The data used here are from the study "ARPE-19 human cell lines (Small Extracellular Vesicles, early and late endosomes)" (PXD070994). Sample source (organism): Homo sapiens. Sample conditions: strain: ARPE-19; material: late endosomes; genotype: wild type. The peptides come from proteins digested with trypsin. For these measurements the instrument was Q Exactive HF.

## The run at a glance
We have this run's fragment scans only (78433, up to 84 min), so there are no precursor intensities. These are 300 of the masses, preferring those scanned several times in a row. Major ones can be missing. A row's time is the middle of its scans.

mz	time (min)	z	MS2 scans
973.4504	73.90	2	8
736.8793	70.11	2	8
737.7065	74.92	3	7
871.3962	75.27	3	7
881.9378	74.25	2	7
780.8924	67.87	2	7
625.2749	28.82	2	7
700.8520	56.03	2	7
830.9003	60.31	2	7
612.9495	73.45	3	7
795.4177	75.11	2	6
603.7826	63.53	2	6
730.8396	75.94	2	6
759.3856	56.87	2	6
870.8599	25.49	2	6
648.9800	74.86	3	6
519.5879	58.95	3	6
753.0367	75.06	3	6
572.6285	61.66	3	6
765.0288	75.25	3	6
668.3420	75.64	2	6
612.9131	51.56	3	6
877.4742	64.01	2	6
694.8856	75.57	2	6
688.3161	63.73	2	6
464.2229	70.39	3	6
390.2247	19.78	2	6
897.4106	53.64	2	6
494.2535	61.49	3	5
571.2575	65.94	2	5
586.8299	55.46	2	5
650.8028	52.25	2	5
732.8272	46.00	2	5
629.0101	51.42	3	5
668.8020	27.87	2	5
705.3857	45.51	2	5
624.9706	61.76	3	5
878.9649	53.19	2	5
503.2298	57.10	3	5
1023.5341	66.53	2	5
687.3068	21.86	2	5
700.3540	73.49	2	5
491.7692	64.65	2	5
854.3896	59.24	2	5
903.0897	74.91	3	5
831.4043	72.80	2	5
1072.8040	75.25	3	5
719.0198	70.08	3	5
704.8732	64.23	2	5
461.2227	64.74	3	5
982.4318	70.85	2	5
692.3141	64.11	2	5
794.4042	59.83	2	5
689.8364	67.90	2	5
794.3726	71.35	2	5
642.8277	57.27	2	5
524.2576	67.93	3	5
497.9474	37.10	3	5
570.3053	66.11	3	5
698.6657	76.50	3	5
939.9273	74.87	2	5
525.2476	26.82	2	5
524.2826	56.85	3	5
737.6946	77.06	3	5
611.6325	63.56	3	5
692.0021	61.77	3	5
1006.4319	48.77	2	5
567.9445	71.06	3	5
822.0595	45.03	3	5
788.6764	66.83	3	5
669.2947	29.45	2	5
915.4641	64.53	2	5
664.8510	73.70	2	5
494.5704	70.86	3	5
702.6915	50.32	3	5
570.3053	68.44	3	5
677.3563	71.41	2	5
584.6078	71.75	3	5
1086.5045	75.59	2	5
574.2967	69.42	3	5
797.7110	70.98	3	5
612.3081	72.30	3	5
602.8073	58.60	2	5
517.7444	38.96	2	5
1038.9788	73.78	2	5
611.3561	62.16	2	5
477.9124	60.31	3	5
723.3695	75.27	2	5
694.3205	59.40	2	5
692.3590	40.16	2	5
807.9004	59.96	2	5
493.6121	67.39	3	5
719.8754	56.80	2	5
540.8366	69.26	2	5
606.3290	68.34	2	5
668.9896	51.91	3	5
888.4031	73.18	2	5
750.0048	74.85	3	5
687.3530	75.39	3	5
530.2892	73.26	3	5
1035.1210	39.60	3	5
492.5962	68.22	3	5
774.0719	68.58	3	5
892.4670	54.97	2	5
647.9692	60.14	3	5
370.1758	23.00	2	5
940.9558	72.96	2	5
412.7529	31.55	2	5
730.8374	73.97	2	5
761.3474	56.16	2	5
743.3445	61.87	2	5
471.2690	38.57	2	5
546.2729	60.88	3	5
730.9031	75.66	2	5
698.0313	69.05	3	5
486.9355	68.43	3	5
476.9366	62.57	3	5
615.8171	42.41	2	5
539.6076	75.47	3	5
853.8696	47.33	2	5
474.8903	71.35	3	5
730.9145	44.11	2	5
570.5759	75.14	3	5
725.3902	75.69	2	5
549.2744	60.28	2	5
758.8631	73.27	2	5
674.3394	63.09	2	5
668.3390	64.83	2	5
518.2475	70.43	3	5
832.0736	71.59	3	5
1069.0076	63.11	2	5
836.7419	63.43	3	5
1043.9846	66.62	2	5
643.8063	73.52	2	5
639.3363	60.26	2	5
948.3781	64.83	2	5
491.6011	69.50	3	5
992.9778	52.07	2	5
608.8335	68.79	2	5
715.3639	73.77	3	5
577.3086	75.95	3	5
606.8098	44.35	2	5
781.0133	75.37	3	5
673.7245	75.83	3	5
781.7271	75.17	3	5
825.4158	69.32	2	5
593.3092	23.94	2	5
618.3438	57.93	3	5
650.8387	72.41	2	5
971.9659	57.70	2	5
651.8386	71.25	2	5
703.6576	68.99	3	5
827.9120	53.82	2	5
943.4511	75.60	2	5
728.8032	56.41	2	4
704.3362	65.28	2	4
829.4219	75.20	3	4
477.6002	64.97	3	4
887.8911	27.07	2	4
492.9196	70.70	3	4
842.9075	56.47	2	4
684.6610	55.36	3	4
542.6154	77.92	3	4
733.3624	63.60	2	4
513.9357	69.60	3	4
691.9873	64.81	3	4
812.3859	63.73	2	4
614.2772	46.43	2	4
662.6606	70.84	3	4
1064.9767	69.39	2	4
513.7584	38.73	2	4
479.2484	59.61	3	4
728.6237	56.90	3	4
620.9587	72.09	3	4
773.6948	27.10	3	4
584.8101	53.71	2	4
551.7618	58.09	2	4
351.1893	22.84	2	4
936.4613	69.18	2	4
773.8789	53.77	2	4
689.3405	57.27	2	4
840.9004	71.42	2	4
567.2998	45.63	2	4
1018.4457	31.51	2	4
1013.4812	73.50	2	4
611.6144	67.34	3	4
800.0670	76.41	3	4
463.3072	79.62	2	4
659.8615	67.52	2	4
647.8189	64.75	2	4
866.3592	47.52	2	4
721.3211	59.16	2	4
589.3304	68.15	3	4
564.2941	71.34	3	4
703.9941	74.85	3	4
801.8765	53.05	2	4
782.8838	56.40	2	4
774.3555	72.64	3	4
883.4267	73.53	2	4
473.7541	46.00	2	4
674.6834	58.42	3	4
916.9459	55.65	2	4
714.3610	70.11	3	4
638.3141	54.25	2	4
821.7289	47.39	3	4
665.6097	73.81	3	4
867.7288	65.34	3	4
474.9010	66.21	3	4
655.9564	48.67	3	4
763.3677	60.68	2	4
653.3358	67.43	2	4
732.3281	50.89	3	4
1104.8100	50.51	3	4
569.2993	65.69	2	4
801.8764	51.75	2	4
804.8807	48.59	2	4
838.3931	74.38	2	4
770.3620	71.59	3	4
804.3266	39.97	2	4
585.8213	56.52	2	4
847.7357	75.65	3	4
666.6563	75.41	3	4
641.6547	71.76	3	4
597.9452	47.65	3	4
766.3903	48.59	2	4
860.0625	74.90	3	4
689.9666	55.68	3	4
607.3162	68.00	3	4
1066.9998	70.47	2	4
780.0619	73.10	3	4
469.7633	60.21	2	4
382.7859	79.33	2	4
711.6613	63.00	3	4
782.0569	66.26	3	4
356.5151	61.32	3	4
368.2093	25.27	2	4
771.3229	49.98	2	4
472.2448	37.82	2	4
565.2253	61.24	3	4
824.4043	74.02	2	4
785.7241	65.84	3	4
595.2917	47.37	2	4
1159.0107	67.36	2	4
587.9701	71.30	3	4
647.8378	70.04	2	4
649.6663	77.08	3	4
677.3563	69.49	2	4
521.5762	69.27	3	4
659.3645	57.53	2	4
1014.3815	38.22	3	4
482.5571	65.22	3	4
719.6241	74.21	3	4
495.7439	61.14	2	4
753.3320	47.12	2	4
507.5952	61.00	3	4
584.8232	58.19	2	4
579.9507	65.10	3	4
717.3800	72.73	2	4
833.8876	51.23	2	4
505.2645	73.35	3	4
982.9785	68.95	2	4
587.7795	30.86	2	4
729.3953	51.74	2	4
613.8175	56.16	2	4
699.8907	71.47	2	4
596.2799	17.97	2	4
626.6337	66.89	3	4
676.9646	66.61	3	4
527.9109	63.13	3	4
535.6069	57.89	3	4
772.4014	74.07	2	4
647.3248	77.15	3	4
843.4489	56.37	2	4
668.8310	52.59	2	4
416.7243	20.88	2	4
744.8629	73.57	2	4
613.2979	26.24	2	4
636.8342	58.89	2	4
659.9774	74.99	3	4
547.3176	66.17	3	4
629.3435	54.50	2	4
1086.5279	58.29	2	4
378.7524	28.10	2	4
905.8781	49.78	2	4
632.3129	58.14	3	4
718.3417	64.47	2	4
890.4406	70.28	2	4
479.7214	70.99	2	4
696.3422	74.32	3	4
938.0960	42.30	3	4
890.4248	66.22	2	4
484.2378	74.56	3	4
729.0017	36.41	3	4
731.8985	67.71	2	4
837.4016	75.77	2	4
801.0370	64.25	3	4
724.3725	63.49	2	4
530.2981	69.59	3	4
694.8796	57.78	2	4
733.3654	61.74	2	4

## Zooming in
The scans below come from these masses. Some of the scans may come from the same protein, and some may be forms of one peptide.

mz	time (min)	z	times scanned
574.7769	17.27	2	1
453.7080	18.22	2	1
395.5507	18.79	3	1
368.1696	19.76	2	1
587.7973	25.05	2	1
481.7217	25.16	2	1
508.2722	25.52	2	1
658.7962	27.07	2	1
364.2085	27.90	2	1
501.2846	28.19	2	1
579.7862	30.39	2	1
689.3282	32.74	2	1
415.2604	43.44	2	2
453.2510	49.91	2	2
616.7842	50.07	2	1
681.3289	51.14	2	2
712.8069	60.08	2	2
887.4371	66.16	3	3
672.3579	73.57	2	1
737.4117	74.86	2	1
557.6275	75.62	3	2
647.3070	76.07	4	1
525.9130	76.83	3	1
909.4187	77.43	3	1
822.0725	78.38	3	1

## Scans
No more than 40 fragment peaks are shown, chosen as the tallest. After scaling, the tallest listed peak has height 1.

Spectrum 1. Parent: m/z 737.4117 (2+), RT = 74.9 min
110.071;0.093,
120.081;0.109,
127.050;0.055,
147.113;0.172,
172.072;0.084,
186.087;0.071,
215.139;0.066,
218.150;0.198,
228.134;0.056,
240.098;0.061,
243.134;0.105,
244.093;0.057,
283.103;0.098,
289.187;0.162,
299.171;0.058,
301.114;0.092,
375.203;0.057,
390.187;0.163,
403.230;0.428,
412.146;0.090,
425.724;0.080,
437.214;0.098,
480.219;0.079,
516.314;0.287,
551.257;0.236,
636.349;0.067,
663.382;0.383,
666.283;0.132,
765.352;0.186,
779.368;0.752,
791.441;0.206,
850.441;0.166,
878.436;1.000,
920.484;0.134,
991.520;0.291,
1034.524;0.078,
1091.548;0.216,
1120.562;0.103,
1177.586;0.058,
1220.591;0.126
Peak assignments: 147.11 y1 +K, 120.08 imm. F
Likeliest peptide: QSNGIFPGREKLK
Assignment confidence: 0.60
Protein: DNA repair protein REV1 (REV1, Q9UBZ9), if the peptide is right
Probable co-eluting peptide: LGEHNIDVLEGNEQFINAAK [z=3] - 218.15 y2, 289.19 y3, 403.23 y4, 437.21 b4, 516.31 y5, 551.26 b5, 663.38 y6, 779.37 b7, 791.44 y7, 878.44 b8, 920.48 y8, 991.52 b9, 1034.52 y9, 1091.55 y10, 1120.56 b10, 1177.59 b11, 1220.59 y11

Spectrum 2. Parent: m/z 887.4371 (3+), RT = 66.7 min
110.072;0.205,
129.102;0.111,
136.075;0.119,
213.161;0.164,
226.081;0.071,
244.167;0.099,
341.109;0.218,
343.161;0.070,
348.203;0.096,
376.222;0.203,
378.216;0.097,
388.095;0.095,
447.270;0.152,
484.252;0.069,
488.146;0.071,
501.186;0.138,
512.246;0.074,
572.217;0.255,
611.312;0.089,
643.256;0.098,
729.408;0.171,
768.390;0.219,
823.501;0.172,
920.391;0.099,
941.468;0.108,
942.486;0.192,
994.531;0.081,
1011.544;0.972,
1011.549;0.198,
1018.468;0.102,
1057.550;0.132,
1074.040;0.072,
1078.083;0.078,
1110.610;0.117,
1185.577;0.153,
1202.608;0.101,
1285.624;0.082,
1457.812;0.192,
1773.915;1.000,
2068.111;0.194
Peak assignments: 244.17 y2 +PK, 1011.55 y9, 1110.61 y10 +V, 1457.81 y13 +PIH, 729.41 y13 2+, 2068.11 y19, 1078.08 y20 2+ +S, 129.10 y1-H2O, 994.53 y9-NH3, 226.08 b2-H2O, 341.11 b3-H2O, 488.15 b4-H2O, 348.20 internal-PIH, 447.27 internal-VPIH, 512.25 internal-PSNNV, 611.31 internal-PSNNVV, 110.07 imm. H
Likeliest peptide: ENDM(ox)SPSNNVVPIHVPPTTENKPK
Assignment confidence: 0.90
Protein: Ras-related protein Rab-11A (RAB11A, P62491)

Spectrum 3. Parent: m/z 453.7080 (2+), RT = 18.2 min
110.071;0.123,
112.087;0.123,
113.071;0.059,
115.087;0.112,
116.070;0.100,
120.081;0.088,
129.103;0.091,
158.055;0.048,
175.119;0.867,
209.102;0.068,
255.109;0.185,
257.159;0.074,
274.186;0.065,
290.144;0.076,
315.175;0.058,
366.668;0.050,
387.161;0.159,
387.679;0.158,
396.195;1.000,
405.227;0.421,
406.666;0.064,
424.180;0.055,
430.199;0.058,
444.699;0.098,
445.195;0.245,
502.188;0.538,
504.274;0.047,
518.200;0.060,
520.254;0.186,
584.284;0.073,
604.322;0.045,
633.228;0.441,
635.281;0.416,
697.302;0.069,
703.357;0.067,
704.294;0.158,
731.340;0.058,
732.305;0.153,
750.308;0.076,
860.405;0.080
Peak assignments: 175.12 y1 +R, 274.19 y2 +V, 405.23 y3 +M, 520.25 y4 +D, 635.28 y5 +D, 396.20 y6 2+ +R, 387.16 b3 +DRD, 502.19 b4 +D, 633.23 b5 +M, 257.16 y2-NH3, 387.68 y6-NH3 2+, 255.11 b2-NH3, 444.70 parent-H2O 2+, 445.20 parent-NH3 2+, 518.20 internal-RDDM, 112.09 imm. R-NH3
Likeliest peptide: DRDDMVR
Assignment confidence: 0.99
Protein: Plasma membrane calcium-transporting ATPase 4 (ATP2B4, P23634) (or a close relative)

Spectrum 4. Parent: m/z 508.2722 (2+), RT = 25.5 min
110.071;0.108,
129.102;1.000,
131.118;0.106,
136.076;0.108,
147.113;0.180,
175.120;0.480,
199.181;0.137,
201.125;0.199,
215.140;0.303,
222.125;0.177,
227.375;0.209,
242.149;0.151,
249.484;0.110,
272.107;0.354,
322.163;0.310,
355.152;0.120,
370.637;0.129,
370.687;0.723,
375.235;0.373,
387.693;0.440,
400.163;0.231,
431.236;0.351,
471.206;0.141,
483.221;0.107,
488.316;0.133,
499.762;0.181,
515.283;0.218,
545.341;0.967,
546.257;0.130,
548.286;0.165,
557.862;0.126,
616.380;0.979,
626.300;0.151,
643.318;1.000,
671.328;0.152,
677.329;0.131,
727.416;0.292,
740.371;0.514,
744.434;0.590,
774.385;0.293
Peak assignments: 175.12 y1 +R, 375.24 y3 +TV, 488.32 y4 +I, 545.34 y5 +G, 616.38 y6 +A, 744.43 y7 +Q, 272.11 b2 +C(pyrocam)K, 400.16 b3 +Q, 471.21 b4 +A, 727.42 y7-NH3, 499.76 parent-NH3 2+, 242.15 internal-AGI
Likeliest peptide: C(pyrocam)KQAGITVR
Assignment confidence: 0.75
Protein: Plasma membrane calcium-transporting ATPase 4 (ATP2B4, P23634), if the peptide is right

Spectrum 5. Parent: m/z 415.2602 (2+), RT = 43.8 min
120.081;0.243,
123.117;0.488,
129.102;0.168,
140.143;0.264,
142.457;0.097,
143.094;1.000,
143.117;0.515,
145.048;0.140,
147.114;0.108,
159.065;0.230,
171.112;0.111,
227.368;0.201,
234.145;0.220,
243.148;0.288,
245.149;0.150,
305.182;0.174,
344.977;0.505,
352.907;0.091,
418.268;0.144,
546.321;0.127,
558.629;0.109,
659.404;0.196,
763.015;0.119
Peak assignments: 147.11 y1 +K, 234.15 y2 +S, 305.18 y3 +A, 418.27 y4 +L, 546.32 y5 +Q, 659.40 y6 +L, 171.11 b2 +GL, 129.10 y1-H2O, 143.12 a2
Likeliest peptide: GLLQLASK
Assignment confidence: 0.99
Protein: Magnesium transporter NIPA3 (NIPAL1, Q6NVV3)

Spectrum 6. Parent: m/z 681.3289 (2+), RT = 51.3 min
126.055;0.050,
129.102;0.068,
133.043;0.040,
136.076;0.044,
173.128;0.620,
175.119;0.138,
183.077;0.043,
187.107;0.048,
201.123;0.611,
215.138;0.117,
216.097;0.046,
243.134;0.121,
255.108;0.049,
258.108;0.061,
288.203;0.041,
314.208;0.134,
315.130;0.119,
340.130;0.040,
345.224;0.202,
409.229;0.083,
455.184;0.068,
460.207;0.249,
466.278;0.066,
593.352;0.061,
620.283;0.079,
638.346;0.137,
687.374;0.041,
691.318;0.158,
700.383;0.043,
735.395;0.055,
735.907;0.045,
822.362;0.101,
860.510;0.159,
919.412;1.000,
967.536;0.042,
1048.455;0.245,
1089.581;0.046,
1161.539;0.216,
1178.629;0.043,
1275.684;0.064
Peak assignments: 175.12 y1 +R, 288.20 y2 +L, 345.22 y3 +G, 620.28 y5 +C(cam)D, 691.32 y6 +A, 822.36 y7 +M, 919.41 y8 +P, 460.21 y8 2+, 1048.46 y9 +E, 1161.54 y10 +I, 201.12 b2 +TV, 314.21 b3 +I, 173.13 a2, 215.14 internal-IE-CO, 243.13 internal-IE, 133.04 imm. C(cam)
Likeliest peptide: TVIEPMAC(cam)DGLR
Assignment confidence: 0.99
Protein: Plasma membrane calcium-transporting ATPase 4 (ATP2B4, P23634)

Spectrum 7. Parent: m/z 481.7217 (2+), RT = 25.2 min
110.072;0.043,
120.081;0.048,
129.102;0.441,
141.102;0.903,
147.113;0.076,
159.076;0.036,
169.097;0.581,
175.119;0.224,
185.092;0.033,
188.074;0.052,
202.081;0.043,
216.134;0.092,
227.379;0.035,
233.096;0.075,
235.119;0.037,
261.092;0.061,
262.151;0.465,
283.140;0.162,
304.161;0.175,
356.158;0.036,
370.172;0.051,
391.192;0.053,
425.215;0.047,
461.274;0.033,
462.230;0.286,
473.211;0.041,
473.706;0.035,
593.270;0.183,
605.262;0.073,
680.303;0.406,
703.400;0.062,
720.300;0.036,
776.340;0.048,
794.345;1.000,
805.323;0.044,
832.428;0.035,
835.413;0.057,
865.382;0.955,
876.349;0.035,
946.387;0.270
Peak assignments: 175.12 y1 +R, 262.15 y2 +S, 391.19 y3 +E, 462.23 y4 +A, 593.27 y5 +M, 680.30 y6 +S, 794.35 y7 +N, 865.38 y8 +A, 169.10 b2 +PA, 283.14 b3 +N, 370.17 b4 +S, 776.34 y7-H2O, 141.10 a2, 473.21 parent-NH3 2+, 202.08 internal-NS
Likeliest peptide: PANSMAESR
Assignment confidence: 0.99
Protein: Plasma membrane calcium-transporting ATPase 4 (ATP2B4, P23634)

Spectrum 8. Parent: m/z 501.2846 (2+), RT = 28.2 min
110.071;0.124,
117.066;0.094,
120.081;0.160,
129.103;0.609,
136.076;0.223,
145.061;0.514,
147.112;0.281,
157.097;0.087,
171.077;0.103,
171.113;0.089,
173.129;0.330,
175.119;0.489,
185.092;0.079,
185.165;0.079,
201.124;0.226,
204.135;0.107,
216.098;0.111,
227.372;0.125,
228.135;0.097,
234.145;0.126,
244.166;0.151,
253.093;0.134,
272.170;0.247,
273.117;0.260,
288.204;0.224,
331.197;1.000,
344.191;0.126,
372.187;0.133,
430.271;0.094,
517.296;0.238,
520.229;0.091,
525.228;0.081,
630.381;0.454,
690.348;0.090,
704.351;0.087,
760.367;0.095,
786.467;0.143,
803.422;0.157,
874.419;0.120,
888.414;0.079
Peak assignments: 147.11 y1 +K, 234.15 y2 +S, 331.20 y3 +P, 430.27 y4 +V, 517.30 y5 +S, 630.38 y6 +I, 786.47 y8 +GV, 145.06 b2 +SG, 216.10 b3 +A, 273.12 b4 +G, 372.19 b5 +V, 129.10 y1-H2O, 117.07 a2, 344.19 a5, 157.10 internal-GV, 173.13 internal-IS-CO, 185.09 internal-PS, 201.12 internal-IS, 228.14 internal-AGV
Likeliest peptide: SGAGVISVPSK
Assignment confidence: 0.99
Protein: Endosome/lysosome-associated apoptosis and autophagy regulator family member 2 (ELAPOR2, A8MWY0)

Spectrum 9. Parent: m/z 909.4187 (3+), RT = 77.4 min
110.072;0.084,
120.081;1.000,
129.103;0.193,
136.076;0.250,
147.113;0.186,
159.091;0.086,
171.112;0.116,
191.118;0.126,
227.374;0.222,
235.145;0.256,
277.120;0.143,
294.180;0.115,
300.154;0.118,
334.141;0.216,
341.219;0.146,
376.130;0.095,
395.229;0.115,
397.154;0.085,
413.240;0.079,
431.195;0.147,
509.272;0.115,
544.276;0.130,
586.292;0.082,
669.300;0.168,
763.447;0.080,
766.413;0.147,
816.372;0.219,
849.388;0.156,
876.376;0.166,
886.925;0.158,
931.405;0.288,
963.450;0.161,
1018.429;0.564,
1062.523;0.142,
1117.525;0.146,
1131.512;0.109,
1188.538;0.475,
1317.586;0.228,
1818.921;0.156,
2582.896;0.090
Peak assignments: 147.11 y1 +K, 294.18 y2 +F, 395.23 y3 +T, 509.27 y4 +N, 669.30 y5 +C(cam), 816.37 y6 +F, 931.41 y7 +D, 1018.43 y8 +S, 1131.51 y9 +L, 1188.54 y10 +G, 1317.59 y11 +E, 849.39 b7, 963.45 b8 +N, 1062.52 b9 +V, 129.10 y1-H2O, 235.15 a2, 171.11 internal-GL, 277.12 internal-FE, 300.15 internal-VEA, 334.14 internal-FEG, 376.13 internal-C(cam)NT, 120.08 imm. F, 136.08 imm. Y
Likeliest peptide: VYDTQLENVEAFEGLSDFC(cam)NTFK
Assignment confidence: 0.99
Protein: Dysferlin (DYSF, O75923)

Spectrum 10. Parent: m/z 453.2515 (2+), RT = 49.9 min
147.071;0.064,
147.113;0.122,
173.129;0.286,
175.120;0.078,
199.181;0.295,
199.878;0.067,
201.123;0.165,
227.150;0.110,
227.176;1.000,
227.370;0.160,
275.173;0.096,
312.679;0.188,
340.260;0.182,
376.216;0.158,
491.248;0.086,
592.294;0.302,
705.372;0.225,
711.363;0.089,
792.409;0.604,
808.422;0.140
Peak assignments: 147.11 y1 +K, 275.17 y2 +Q, 376.22 y3 +T, 491.25 y4 +D, 592.29 y5 +T, 705.37 y6 +L, 792.41 y7 +S, 201.12 b2 +IS, 173.13 a2
Likeliest peptide: ISLTDTQK
Assignment confidence: 0.99
Protein: Vesicle transport protein GOT1B (GOLT1B, Q9Y3E0)

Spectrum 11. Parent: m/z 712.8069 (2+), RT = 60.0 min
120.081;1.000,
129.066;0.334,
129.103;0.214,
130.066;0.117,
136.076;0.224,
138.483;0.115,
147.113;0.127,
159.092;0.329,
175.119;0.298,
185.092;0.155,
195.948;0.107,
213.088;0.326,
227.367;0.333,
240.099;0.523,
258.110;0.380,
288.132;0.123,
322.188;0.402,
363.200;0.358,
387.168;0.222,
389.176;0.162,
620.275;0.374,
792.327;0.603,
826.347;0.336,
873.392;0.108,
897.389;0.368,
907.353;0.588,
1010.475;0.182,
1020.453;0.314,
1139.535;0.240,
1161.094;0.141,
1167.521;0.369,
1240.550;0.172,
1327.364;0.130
Peak assignments: nothing assigned
Likeliest peptide: unassigned

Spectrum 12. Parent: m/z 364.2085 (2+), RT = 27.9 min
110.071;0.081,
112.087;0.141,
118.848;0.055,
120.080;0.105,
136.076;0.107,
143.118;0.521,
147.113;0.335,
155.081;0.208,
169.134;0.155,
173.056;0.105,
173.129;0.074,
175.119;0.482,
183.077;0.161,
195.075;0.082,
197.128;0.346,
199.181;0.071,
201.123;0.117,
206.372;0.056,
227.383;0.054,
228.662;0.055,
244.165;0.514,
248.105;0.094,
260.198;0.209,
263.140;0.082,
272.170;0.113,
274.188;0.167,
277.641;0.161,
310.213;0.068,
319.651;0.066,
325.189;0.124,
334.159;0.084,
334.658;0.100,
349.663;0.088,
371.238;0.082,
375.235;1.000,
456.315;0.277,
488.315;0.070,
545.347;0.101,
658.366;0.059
Peak assignments: 175.12 y1 +R, 274.19 y2 +V, 375.24 y3 +T, 488.32 y4 +I, 545.35 y5 +G, 183.08 b2 +(pyro)-QA, 155.08 a2, 112.09 imm. R-NH3
Likeliest peptide: (pyro)-QAGITVR
Assignment confidence: 0.99
Protein: Plasma membrane calcium-transporting ATPase 4 (ATP2B4, P23634)

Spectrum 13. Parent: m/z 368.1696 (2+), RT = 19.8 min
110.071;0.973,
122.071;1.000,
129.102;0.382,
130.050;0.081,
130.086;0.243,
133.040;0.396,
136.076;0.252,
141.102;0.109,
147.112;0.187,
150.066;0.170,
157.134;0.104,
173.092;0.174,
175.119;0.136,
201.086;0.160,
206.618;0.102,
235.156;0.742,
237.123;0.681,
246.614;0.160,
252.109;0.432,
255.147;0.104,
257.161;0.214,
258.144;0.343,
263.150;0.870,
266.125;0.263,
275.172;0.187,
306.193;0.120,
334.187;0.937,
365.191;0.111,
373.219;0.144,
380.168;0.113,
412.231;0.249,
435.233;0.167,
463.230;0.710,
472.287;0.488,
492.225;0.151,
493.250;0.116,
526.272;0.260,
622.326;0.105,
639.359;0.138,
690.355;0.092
Peak assignments: nothing assigned
Likeliest peptide: unassigned

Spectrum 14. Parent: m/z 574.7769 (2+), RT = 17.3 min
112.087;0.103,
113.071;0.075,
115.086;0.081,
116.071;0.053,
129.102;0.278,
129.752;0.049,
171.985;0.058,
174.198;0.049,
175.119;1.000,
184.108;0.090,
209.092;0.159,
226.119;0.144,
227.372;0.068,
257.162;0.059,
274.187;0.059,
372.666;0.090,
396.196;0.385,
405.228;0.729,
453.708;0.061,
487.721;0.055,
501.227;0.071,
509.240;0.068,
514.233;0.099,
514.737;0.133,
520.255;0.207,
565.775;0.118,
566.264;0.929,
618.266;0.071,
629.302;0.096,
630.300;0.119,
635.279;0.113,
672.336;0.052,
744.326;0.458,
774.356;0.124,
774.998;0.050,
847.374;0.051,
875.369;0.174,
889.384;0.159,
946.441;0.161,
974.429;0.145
Against scan 3, the neutral mass is about 242.14 Da heavier. Recurring here: that scan's y1, y2, y3, y4, y5 and y6 2+. Shifted by that mass: that scan's b3 to 629.30 (b5 here), b4 to 744.33 (b6 here), b5 to 875.37 (b7 here).
Peak assignments: 175.12 y1 +R, 274.19 y2 +V, 405.23 y3 +M, 520.26 y4 +D, 635.28 y5 +D, 396.20 y6 2+ +R, 453.71 y7 2+ +D, 629.30 b5, 744.33 b6 +D, 372.67 b6 2+, 875.37 b7 +M, 974.43 b8 +V, 487.72 b8 2+, 257.16 y2-NH3, 774.36 y6-NH3, 889.38 y7-NH3, 509.24 y8-NH3 2+, 226.12 b2-NH3, 847.37 a7, 946.44 a8, 565.78 parent-H2O 2+, 566.26 parent-NH3 2+, 112.09 imm. R-NH3
Likeliest peptide: NKDRDDMVR
Assignment confidence: 0.99
Protein: Plasma membrane calcium-transporting ATPase 4 (ATP2B4, P23634)

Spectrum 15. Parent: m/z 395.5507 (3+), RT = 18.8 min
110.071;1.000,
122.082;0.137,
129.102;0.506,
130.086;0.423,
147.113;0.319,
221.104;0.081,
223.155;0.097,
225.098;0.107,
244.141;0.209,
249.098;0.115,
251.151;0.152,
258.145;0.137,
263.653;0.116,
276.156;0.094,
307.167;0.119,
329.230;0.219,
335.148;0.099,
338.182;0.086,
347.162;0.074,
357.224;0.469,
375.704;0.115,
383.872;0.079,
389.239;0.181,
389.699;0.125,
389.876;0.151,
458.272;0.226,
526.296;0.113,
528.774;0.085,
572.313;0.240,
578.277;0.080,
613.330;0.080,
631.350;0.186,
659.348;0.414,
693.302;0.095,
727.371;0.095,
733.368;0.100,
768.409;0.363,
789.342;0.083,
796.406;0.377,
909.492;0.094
Peak assignments: 147.11 y1 +K, 276.16 y2 +E, 389.24 y3 +L, 526.30 y4 +H, 263.65 y4 2+, 613.33 y5 +S, 307.17 y5 2+, 727.37 y6 +N, 244.14 b2 +RS, 357.22 b3 +L, 458.27 b4 +T, 572.31 b5 +N, 659.35 b6 +S, 796.41 b7 +H, 909.49 b8 +L, 129.10 y1-H2O, 130.09 y1-NH3, 258.15 y2-H2O, 389.70 b7-H2O 2+, 329.23 a3, 631.35 a6, 768.41 a7, 389.88 parent-NH3 3+, 223.16 internal-HL-CO, 225.10 internal-SH, 251.15 internal-HL, 338.18 internal-SHL, 110.07 imm. H
Likeliest peptide: RSLTNSHLEK
Assignment confidence: 0.99
Protein: Sodium-coupled neutral amino acid symporter 1 (SLC38A1, Q9H2H9)

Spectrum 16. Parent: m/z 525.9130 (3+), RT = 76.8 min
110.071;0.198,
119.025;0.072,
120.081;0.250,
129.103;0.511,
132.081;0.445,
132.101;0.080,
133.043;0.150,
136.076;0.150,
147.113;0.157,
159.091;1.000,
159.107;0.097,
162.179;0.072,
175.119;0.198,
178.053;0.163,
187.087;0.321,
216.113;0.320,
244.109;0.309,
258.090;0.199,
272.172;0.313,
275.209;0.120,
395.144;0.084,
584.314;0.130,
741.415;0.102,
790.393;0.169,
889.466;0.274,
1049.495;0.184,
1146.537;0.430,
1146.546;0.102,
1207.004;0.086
Peak assignments: 147.11 y1 +K, 275.21 y2 +K, 790.39 y7, 889.47 y8 +V, 1049.50 y9 +C(cam), 1146.55 y10 +P, 244.11 b2 +GW, 129.10 y1-H2O, 216.11 a2, 133.04 imm. C(cam), 159.09 imm. W
Likeliest peptide: GWWPC(cam)VAEEGEKK
Assignment confidence: 0.99
Protein: Dysferlin (DYSF, O75923)

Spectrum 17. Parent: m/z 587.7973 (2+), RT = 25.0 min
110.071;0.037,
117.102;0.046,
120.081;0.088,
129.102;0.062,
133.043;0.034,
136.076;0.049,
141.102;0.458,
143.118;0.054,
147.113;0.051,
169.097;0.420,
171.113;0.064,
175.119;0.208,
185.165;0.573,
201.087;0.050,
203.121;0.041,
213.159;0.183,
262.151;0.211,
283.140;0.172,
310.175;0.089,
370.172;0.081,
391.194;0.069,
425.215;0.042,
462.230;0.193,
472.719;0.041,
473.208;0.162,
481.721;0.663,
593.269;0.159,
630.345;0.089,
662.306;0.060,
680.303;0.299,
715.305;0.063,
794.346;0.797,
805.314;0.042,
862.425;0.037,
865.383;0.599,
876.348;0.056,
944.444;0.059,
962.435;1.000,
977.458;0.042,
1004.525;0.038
Compared with scan 7, this peptide measures about 212.15 Da heavier. Shared peaks include that scan's y1, y2, y3, y4, y5, y6, y7 and y8.
Peak assignments: 175.12 y1 +R, 262.15 y2 +S, 391.19 y3 +E, 462.23 y4 +A, 593.27 y5 +M, 680.30 y6 +S, 794.35 y7 +N, 865.38 y8 +A, 962.44 y9 +P, 481.72 y9 2+, 213.16 b2 +VL, 472.72 y9-H2O 2+, 473.21 y9-NH3 2+, 185.17 a2, 141.10 internal-PA-CO, 169.10 internal-PA, 201.09 internal-AE, 283.14 internal-PAN, 370.17 internal-PANS
Likeliest peptide: VLPANSMAESR
Assignment confidence: 0.99
Protein: Plasma membrane calcium-transporting ATPase 4 (ATP2B4, P23634)

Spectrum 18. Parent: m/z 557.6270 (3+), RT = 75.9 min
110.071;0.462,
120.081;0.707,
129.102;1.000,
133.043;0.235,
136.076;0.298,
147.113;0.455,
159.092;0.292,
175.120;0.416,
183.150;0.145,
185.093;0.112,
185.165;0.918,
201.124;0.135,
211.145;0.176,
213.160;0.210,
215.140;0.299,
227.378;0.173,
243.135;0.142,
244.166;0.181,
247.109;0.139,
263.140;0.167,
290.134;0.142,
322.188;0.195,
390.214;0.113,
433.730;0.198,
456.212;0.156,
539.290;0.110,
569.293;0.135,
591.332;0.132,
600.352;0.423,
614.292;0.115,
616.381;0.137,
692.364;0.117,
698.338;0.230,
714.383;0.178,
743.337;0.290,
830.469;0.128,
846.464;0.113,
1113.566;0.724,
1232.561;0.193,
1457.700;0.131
Peak assignments: 147.11 y1 +K, 390.21 y3 +GW, 600.35 y5 +PL, 1232.56 y10, 1457.70 y12 +PK, 213.16 b2 +VL, 129.10 y1-H2O, 211.15 b4-NH3 2+, 185.17 a2, 456.21 internal-PKDD, 569.29 internal-PKDDI, 698.34 internal-PKDDIE, 133.04 imm. C(cam), 159.09 imm. W
Likeliest peptide: VLPKDDIEC(cam)PLGWK at M+1
Assignment confidence: 0.75
Protein: Dysferlin (DYSF, O75923), if the peptide is right

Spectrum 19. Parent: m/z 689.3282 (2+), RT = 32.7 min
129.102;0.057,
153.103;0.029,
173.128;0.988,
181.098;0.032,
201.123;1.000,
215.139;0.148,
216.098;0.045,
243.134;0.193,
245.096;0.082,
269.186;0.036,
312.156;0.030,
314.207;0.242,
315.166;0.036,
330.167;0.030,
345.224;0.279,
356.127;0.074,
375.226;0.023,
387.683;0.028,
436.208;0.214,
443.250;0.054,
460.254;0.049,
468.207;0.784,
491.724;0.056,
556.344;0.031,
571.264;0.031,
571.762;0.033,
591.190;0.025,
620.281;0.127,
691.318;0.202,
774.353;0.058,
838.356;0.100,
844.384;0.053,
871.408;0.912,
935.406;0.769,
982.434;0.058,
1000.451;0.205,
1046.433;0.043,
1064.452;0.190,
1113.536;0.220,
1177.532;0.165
Relative to scan 6, the neutral mass is about 16.00 Da heavier. The peaks in common include that scan's b2, b3, y3, y5 and y6. Moved by the same mass, divided by the ion's charge: that scan's y7 to 838.36, y8 to 935.41, y8 2+ to 468.21, y9 to 1064.45, y10 to 1177.53.
Peak assignments: 345.22 y3 +GLR, 460.25 y4 +D, 620.28 y5 +C(cam), 691.32 y6 +A, 838.36 y7 +M(ox), 935.41 y8 +P, 468.21 y8 2+, 1064.45 y9 +E, 1177.53 y10 +I, 201.12 b2 +TV, 314.21 b3 +I, 443.25 b4 +E, 774.35 y7-CH4SO, 871.41 y8-CH4SO, 436.21 y8-CH4SO 2+, 1000.45 y9-CH4SO, 1046.43 y9-H2O, 1113.54 y10-CH4SO, 173.13 a2, 215.14 internal-IE-CO, 243.13 internal-IE, 245.10 internal-PM(ox), 591.19 internal-PM(ox)AC(cam)D
Likeliest peptide: TVIEPM(ox)AC(cam)DGLR
Assignment confidence: 0.99
Protein: Plasma membrane calcium-transporting ATPase 4 (ATP2B4, P23634)

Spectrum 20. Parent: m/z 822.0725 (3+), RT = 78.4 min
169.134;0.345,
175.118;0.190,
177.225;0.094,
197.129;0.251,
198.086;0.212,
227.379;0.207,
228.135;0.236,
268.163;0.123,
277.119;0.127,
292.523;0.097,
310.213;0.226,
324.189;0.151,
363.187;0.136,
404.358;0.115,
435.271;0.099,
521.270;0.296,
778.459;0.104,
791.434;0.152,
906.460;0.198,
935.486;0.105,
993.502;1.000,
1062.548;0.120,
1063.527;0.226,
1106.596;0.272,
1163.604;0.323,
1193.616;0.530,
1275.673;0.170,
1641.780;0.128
Peak assignments: nothing assigned
Likeliest peptide: no peptide assigned

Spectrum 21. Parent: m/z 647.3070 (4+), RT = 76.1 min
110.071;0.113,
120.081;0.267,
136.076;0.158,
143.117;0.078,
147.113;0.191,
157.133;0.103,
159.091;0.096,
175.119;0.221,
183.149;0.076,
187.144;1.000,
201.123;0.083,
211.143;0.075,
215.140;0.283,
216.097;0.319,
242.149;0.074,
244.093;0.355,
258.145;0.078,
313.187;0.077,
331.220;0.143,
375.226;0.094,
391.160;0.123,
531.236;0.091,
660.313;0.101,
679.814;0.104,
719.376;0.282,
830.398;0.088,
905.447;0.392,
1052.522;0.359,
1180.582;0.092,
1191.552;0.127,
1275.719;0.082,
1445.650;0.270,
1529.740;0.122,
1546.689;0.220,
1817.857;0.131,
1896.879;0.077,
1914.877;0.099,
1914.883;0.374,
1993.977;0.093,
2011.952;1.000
Peak assignments: 175.12 y1 +R, 331.22 y2 +R, 679.81 y11 2+, 1445.65 y12 +S, 1546.69 y13 +T, 830.40 y14 2+ +L, 1817.86 y16 +GT, 1914.88 y17 +P, 2011.95 y18 +P, 215.14 b2 +TL, 1896.88 y17-H2O, 1993.98 y18-H2O, 187.14 a2, 201.12 internal-LS, 110.07 imm. H
Likeliest peptide: TLSSGEPPGTLTSAMTHDEDLDRR
Assignment confidence: 0.90
Protein: Coiled-coil domain-containing protein 93 (CCDC93, Q567U6)

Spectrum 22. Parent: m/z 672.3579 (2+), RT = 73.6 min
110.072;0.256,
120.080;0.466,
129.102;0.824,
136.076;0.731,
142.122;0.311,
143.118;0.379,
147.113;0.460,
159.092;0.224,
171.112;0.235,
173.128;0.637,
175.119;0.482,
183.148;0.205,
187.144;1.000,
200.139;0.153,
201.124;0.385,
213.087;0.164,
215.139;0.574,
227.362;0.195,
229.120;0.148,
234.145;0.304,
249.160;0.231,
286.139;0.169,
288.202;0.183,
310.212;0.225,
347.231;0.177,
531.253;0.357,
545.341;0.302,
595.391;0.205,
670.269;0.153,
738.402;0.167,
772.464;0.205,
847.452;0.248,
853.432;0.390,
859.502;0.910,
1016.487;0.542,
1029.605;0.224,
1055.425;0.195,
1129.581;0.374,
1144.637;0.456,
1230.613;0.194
Peak assignments: 147.11 y1 +K, 234.15 y2 +S, 347.23 y3 +L, 738.40 y6 +YDL, 853.43 y7 +D, 1016.49 y8 +Y, 1129.58 y9 +L, 1230.61 y10 +T, 215.14 b2 +IT, 129.10 y1-H2O, 310.21 b3-H2O, 187.14 a2, 136.08 imm. Y
Likeliest peptide: ITLYDYDLLSK
Assignment confidence: 0.99
Protein: Dysferlin (DYSF, O75923)

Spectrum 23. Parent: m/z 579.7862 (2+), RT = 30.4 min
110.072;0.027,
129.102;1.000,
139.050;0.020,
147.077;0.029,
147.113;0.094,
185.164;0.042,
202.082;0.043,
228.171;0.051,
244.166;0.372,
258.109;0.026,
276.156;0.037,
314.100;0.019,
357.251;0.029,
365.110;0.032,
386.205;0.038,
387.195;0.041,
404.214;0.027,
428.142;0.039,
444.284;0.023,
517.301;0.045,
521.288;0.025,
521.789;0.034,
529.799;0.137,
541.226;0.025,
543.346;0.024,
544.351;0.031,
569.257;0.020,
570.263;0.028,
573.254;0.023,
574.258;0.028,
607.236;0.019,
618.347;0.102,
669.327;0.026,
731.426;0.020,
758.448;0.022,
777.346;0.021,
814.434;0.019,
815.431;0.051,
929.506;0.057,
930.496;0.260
Peak assignments: 147.11 y1 +K, 276.16 y2 +E, 404.21 y3 +Q, 517.30 y4 +L, 618.35 y5 +T, 731.43 y6 +L, 314.10 b3 +ED(-h2o)S, 428.14 b4 +N, 541.23 b5 +L, 129.10 y1-H2O, 386.21 y3-H2O, 387.20 y3-NH3
Likeliest peptide: ED(-h2o)SNLTLQEK
Assignment confidence: 0.50
Other contenders: E(-h2o)DSNLTLQEK - 0.25; EDS(-h2o)NLTLQEK - 0.15
Too few site-determining ions to place the modification firmly.
Protein: Ras GTPase-activating-like protein IQGAP1 (IQGAP1, P46940)

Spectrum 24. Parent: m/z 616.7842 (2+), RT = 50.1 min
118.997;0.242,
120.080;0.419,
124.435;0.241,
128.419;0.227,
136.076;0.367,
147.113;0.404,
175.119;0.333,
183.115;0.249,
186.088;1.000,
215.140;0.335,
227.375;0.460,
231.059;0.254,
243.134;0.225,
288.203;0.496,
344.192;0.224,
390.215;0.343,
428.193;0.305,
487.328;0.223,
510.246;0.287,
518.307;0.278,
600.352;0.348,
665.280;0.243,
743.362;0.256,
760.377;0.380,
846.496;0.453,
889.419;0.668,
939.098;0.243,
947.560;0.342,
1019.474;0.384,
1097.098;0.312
Peak assignments: 147.11 y1 +K, 390.22 y3 +GW, 600.35 y5 +PL, 760.38 y6 +C(cam), 889.42 y7 +E, 231.06 b2 +DD, 743.36 y6-NH3, 428.19 internal-C(cam)PLG
Likeliest peptide: DDIEC(cam)PLGWK
Assignment confidence: 0.99
Protein: Dysferlin (DYSF, O75923)

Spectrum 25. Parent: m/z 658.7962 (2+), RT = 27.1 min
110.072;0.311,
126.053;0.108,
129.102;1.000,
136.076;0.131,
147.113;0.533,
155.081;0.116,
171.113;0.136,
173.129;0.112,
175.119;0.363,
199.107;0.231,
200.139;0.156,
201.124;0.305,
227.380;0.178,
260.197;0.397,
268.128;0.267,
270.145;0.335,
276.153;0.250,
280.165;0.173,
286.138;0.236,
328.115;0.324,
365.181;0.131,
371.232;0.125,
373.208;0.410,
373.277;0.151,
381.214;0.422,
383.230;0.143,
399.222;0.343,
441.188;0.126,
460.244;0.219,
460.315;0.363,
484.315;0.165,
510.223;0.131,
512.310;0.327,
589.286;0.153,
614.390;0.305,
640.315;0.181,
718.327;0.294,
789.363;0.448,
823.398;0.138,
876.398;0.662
Peak assignments: 147.11 y1 +K, 276.15 y2 +E, 373.21 y3 +P, 460.24 y4 +S, 589.29 y5 +E, 718.33 y6 +E, 789.36 y7 +A, 876.40 y8 +S, 328.12 b3 +(pyro)-QSE, 129.10 y1-H2O, 510.22 b5-H2O
Likeliest peptide: (pyro)-QSELSAEESPEK
Assignment confidence: 0.99
Protein: Coiled-coil domain-containing protein 93 (CCDC93, Q567U6)

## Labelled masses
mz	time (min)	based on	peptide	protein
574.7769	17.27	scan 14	NKDRDDMVR	ATP2B4
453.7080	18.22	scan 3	DRDDMVR	ATP2B4 (or a close relative)
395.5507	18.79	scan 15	RSLTNSHLEK	SLC38A1
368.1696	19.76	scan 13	no label	-
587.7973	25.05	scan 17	VLPANSMAESR	ATP2B4
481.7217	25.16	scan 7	PANSMAESR	ATP2B4
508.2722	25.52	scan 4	C(pyrocam)KQAGITVR (uncertain)	ATP2B4, if the peptide is right
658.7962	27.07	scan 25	(pyro)-QSELSAEESPEK	CCDC93
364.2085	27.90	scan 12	(pyro)-QAGITVR	ATP2B4
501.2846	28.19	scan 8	SGAGVISVPSK	ELAPOR2
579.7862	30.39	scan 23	ED(-h2o)SNLTLQEK (site uncertain)	IQGAP1
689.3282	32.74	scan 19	TVIEPM(ox)AC(cam)DGLR	ATP2B4
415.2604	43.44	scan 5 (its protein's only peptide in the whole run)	GLLQLASK	NIPAL1 (rests on one peptide)
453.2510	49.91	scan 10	ISLTDTQK	GOLT1B
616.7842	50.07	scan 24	DDIEC(cam)PLGWK	DYSF
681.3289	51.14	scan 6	TVIEPMAC(cam)DGLR	ATP2B4
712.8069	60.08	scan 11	no label	-
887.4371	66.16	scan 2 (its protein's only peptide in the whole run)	ENDM(ox)SPSNNVVPIHVPPTTENKPK	RAB11A (rests on one peptide)
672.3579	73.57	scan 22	ITLYDYDLLSK	DYSF
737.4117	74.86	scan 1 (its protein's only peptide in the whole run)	QSNGIFPGREKLK (uncertain)	REV1, if the peptide is right (rests on one peptide)
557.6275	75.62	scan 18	VLPKDDIEC(cam)PLGWK at M+1 (uncertain)	DYSF, if the peptide is right
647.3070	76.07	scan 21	TLSSGEPPGTLTSAMTHDEDLDRR	CCDC93
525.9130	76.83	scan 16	GWWPC(cam)VAEEGEKK	DYSF
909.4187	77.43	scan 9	VYDTQLENVEAFEGLSDFC(cam)NTFK	DYSF
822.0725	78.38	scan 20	no label	-

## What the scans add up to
- Scans 3, 6, 7, 12, 14, 17 and 19: 6 peptides of Plasma membrane calcium-transporting ATPase 4 (ATP2B4, P23634). These scans cover residues 8-18, 616-636 and 687-693 of its 1241 residues. 1 of the peptides could also come from a close relative. Scan 4 may belong here too.
- Scans 9, 16, 22 and 24: 4 peptides of Dysferlin (DYSF, O75923). These scans cover residues 984-993, 1504-1526, 1645-1655 and 1967-1979 of its 2080 residues. Scan 18 may belong here too.
- Scans 21 and 25: 2 peptides of Coiled-coil domain-containing protein 93 (CCDC93, Q567U6). These scans cover residues 297-308 and 433-456 of its 631 residues.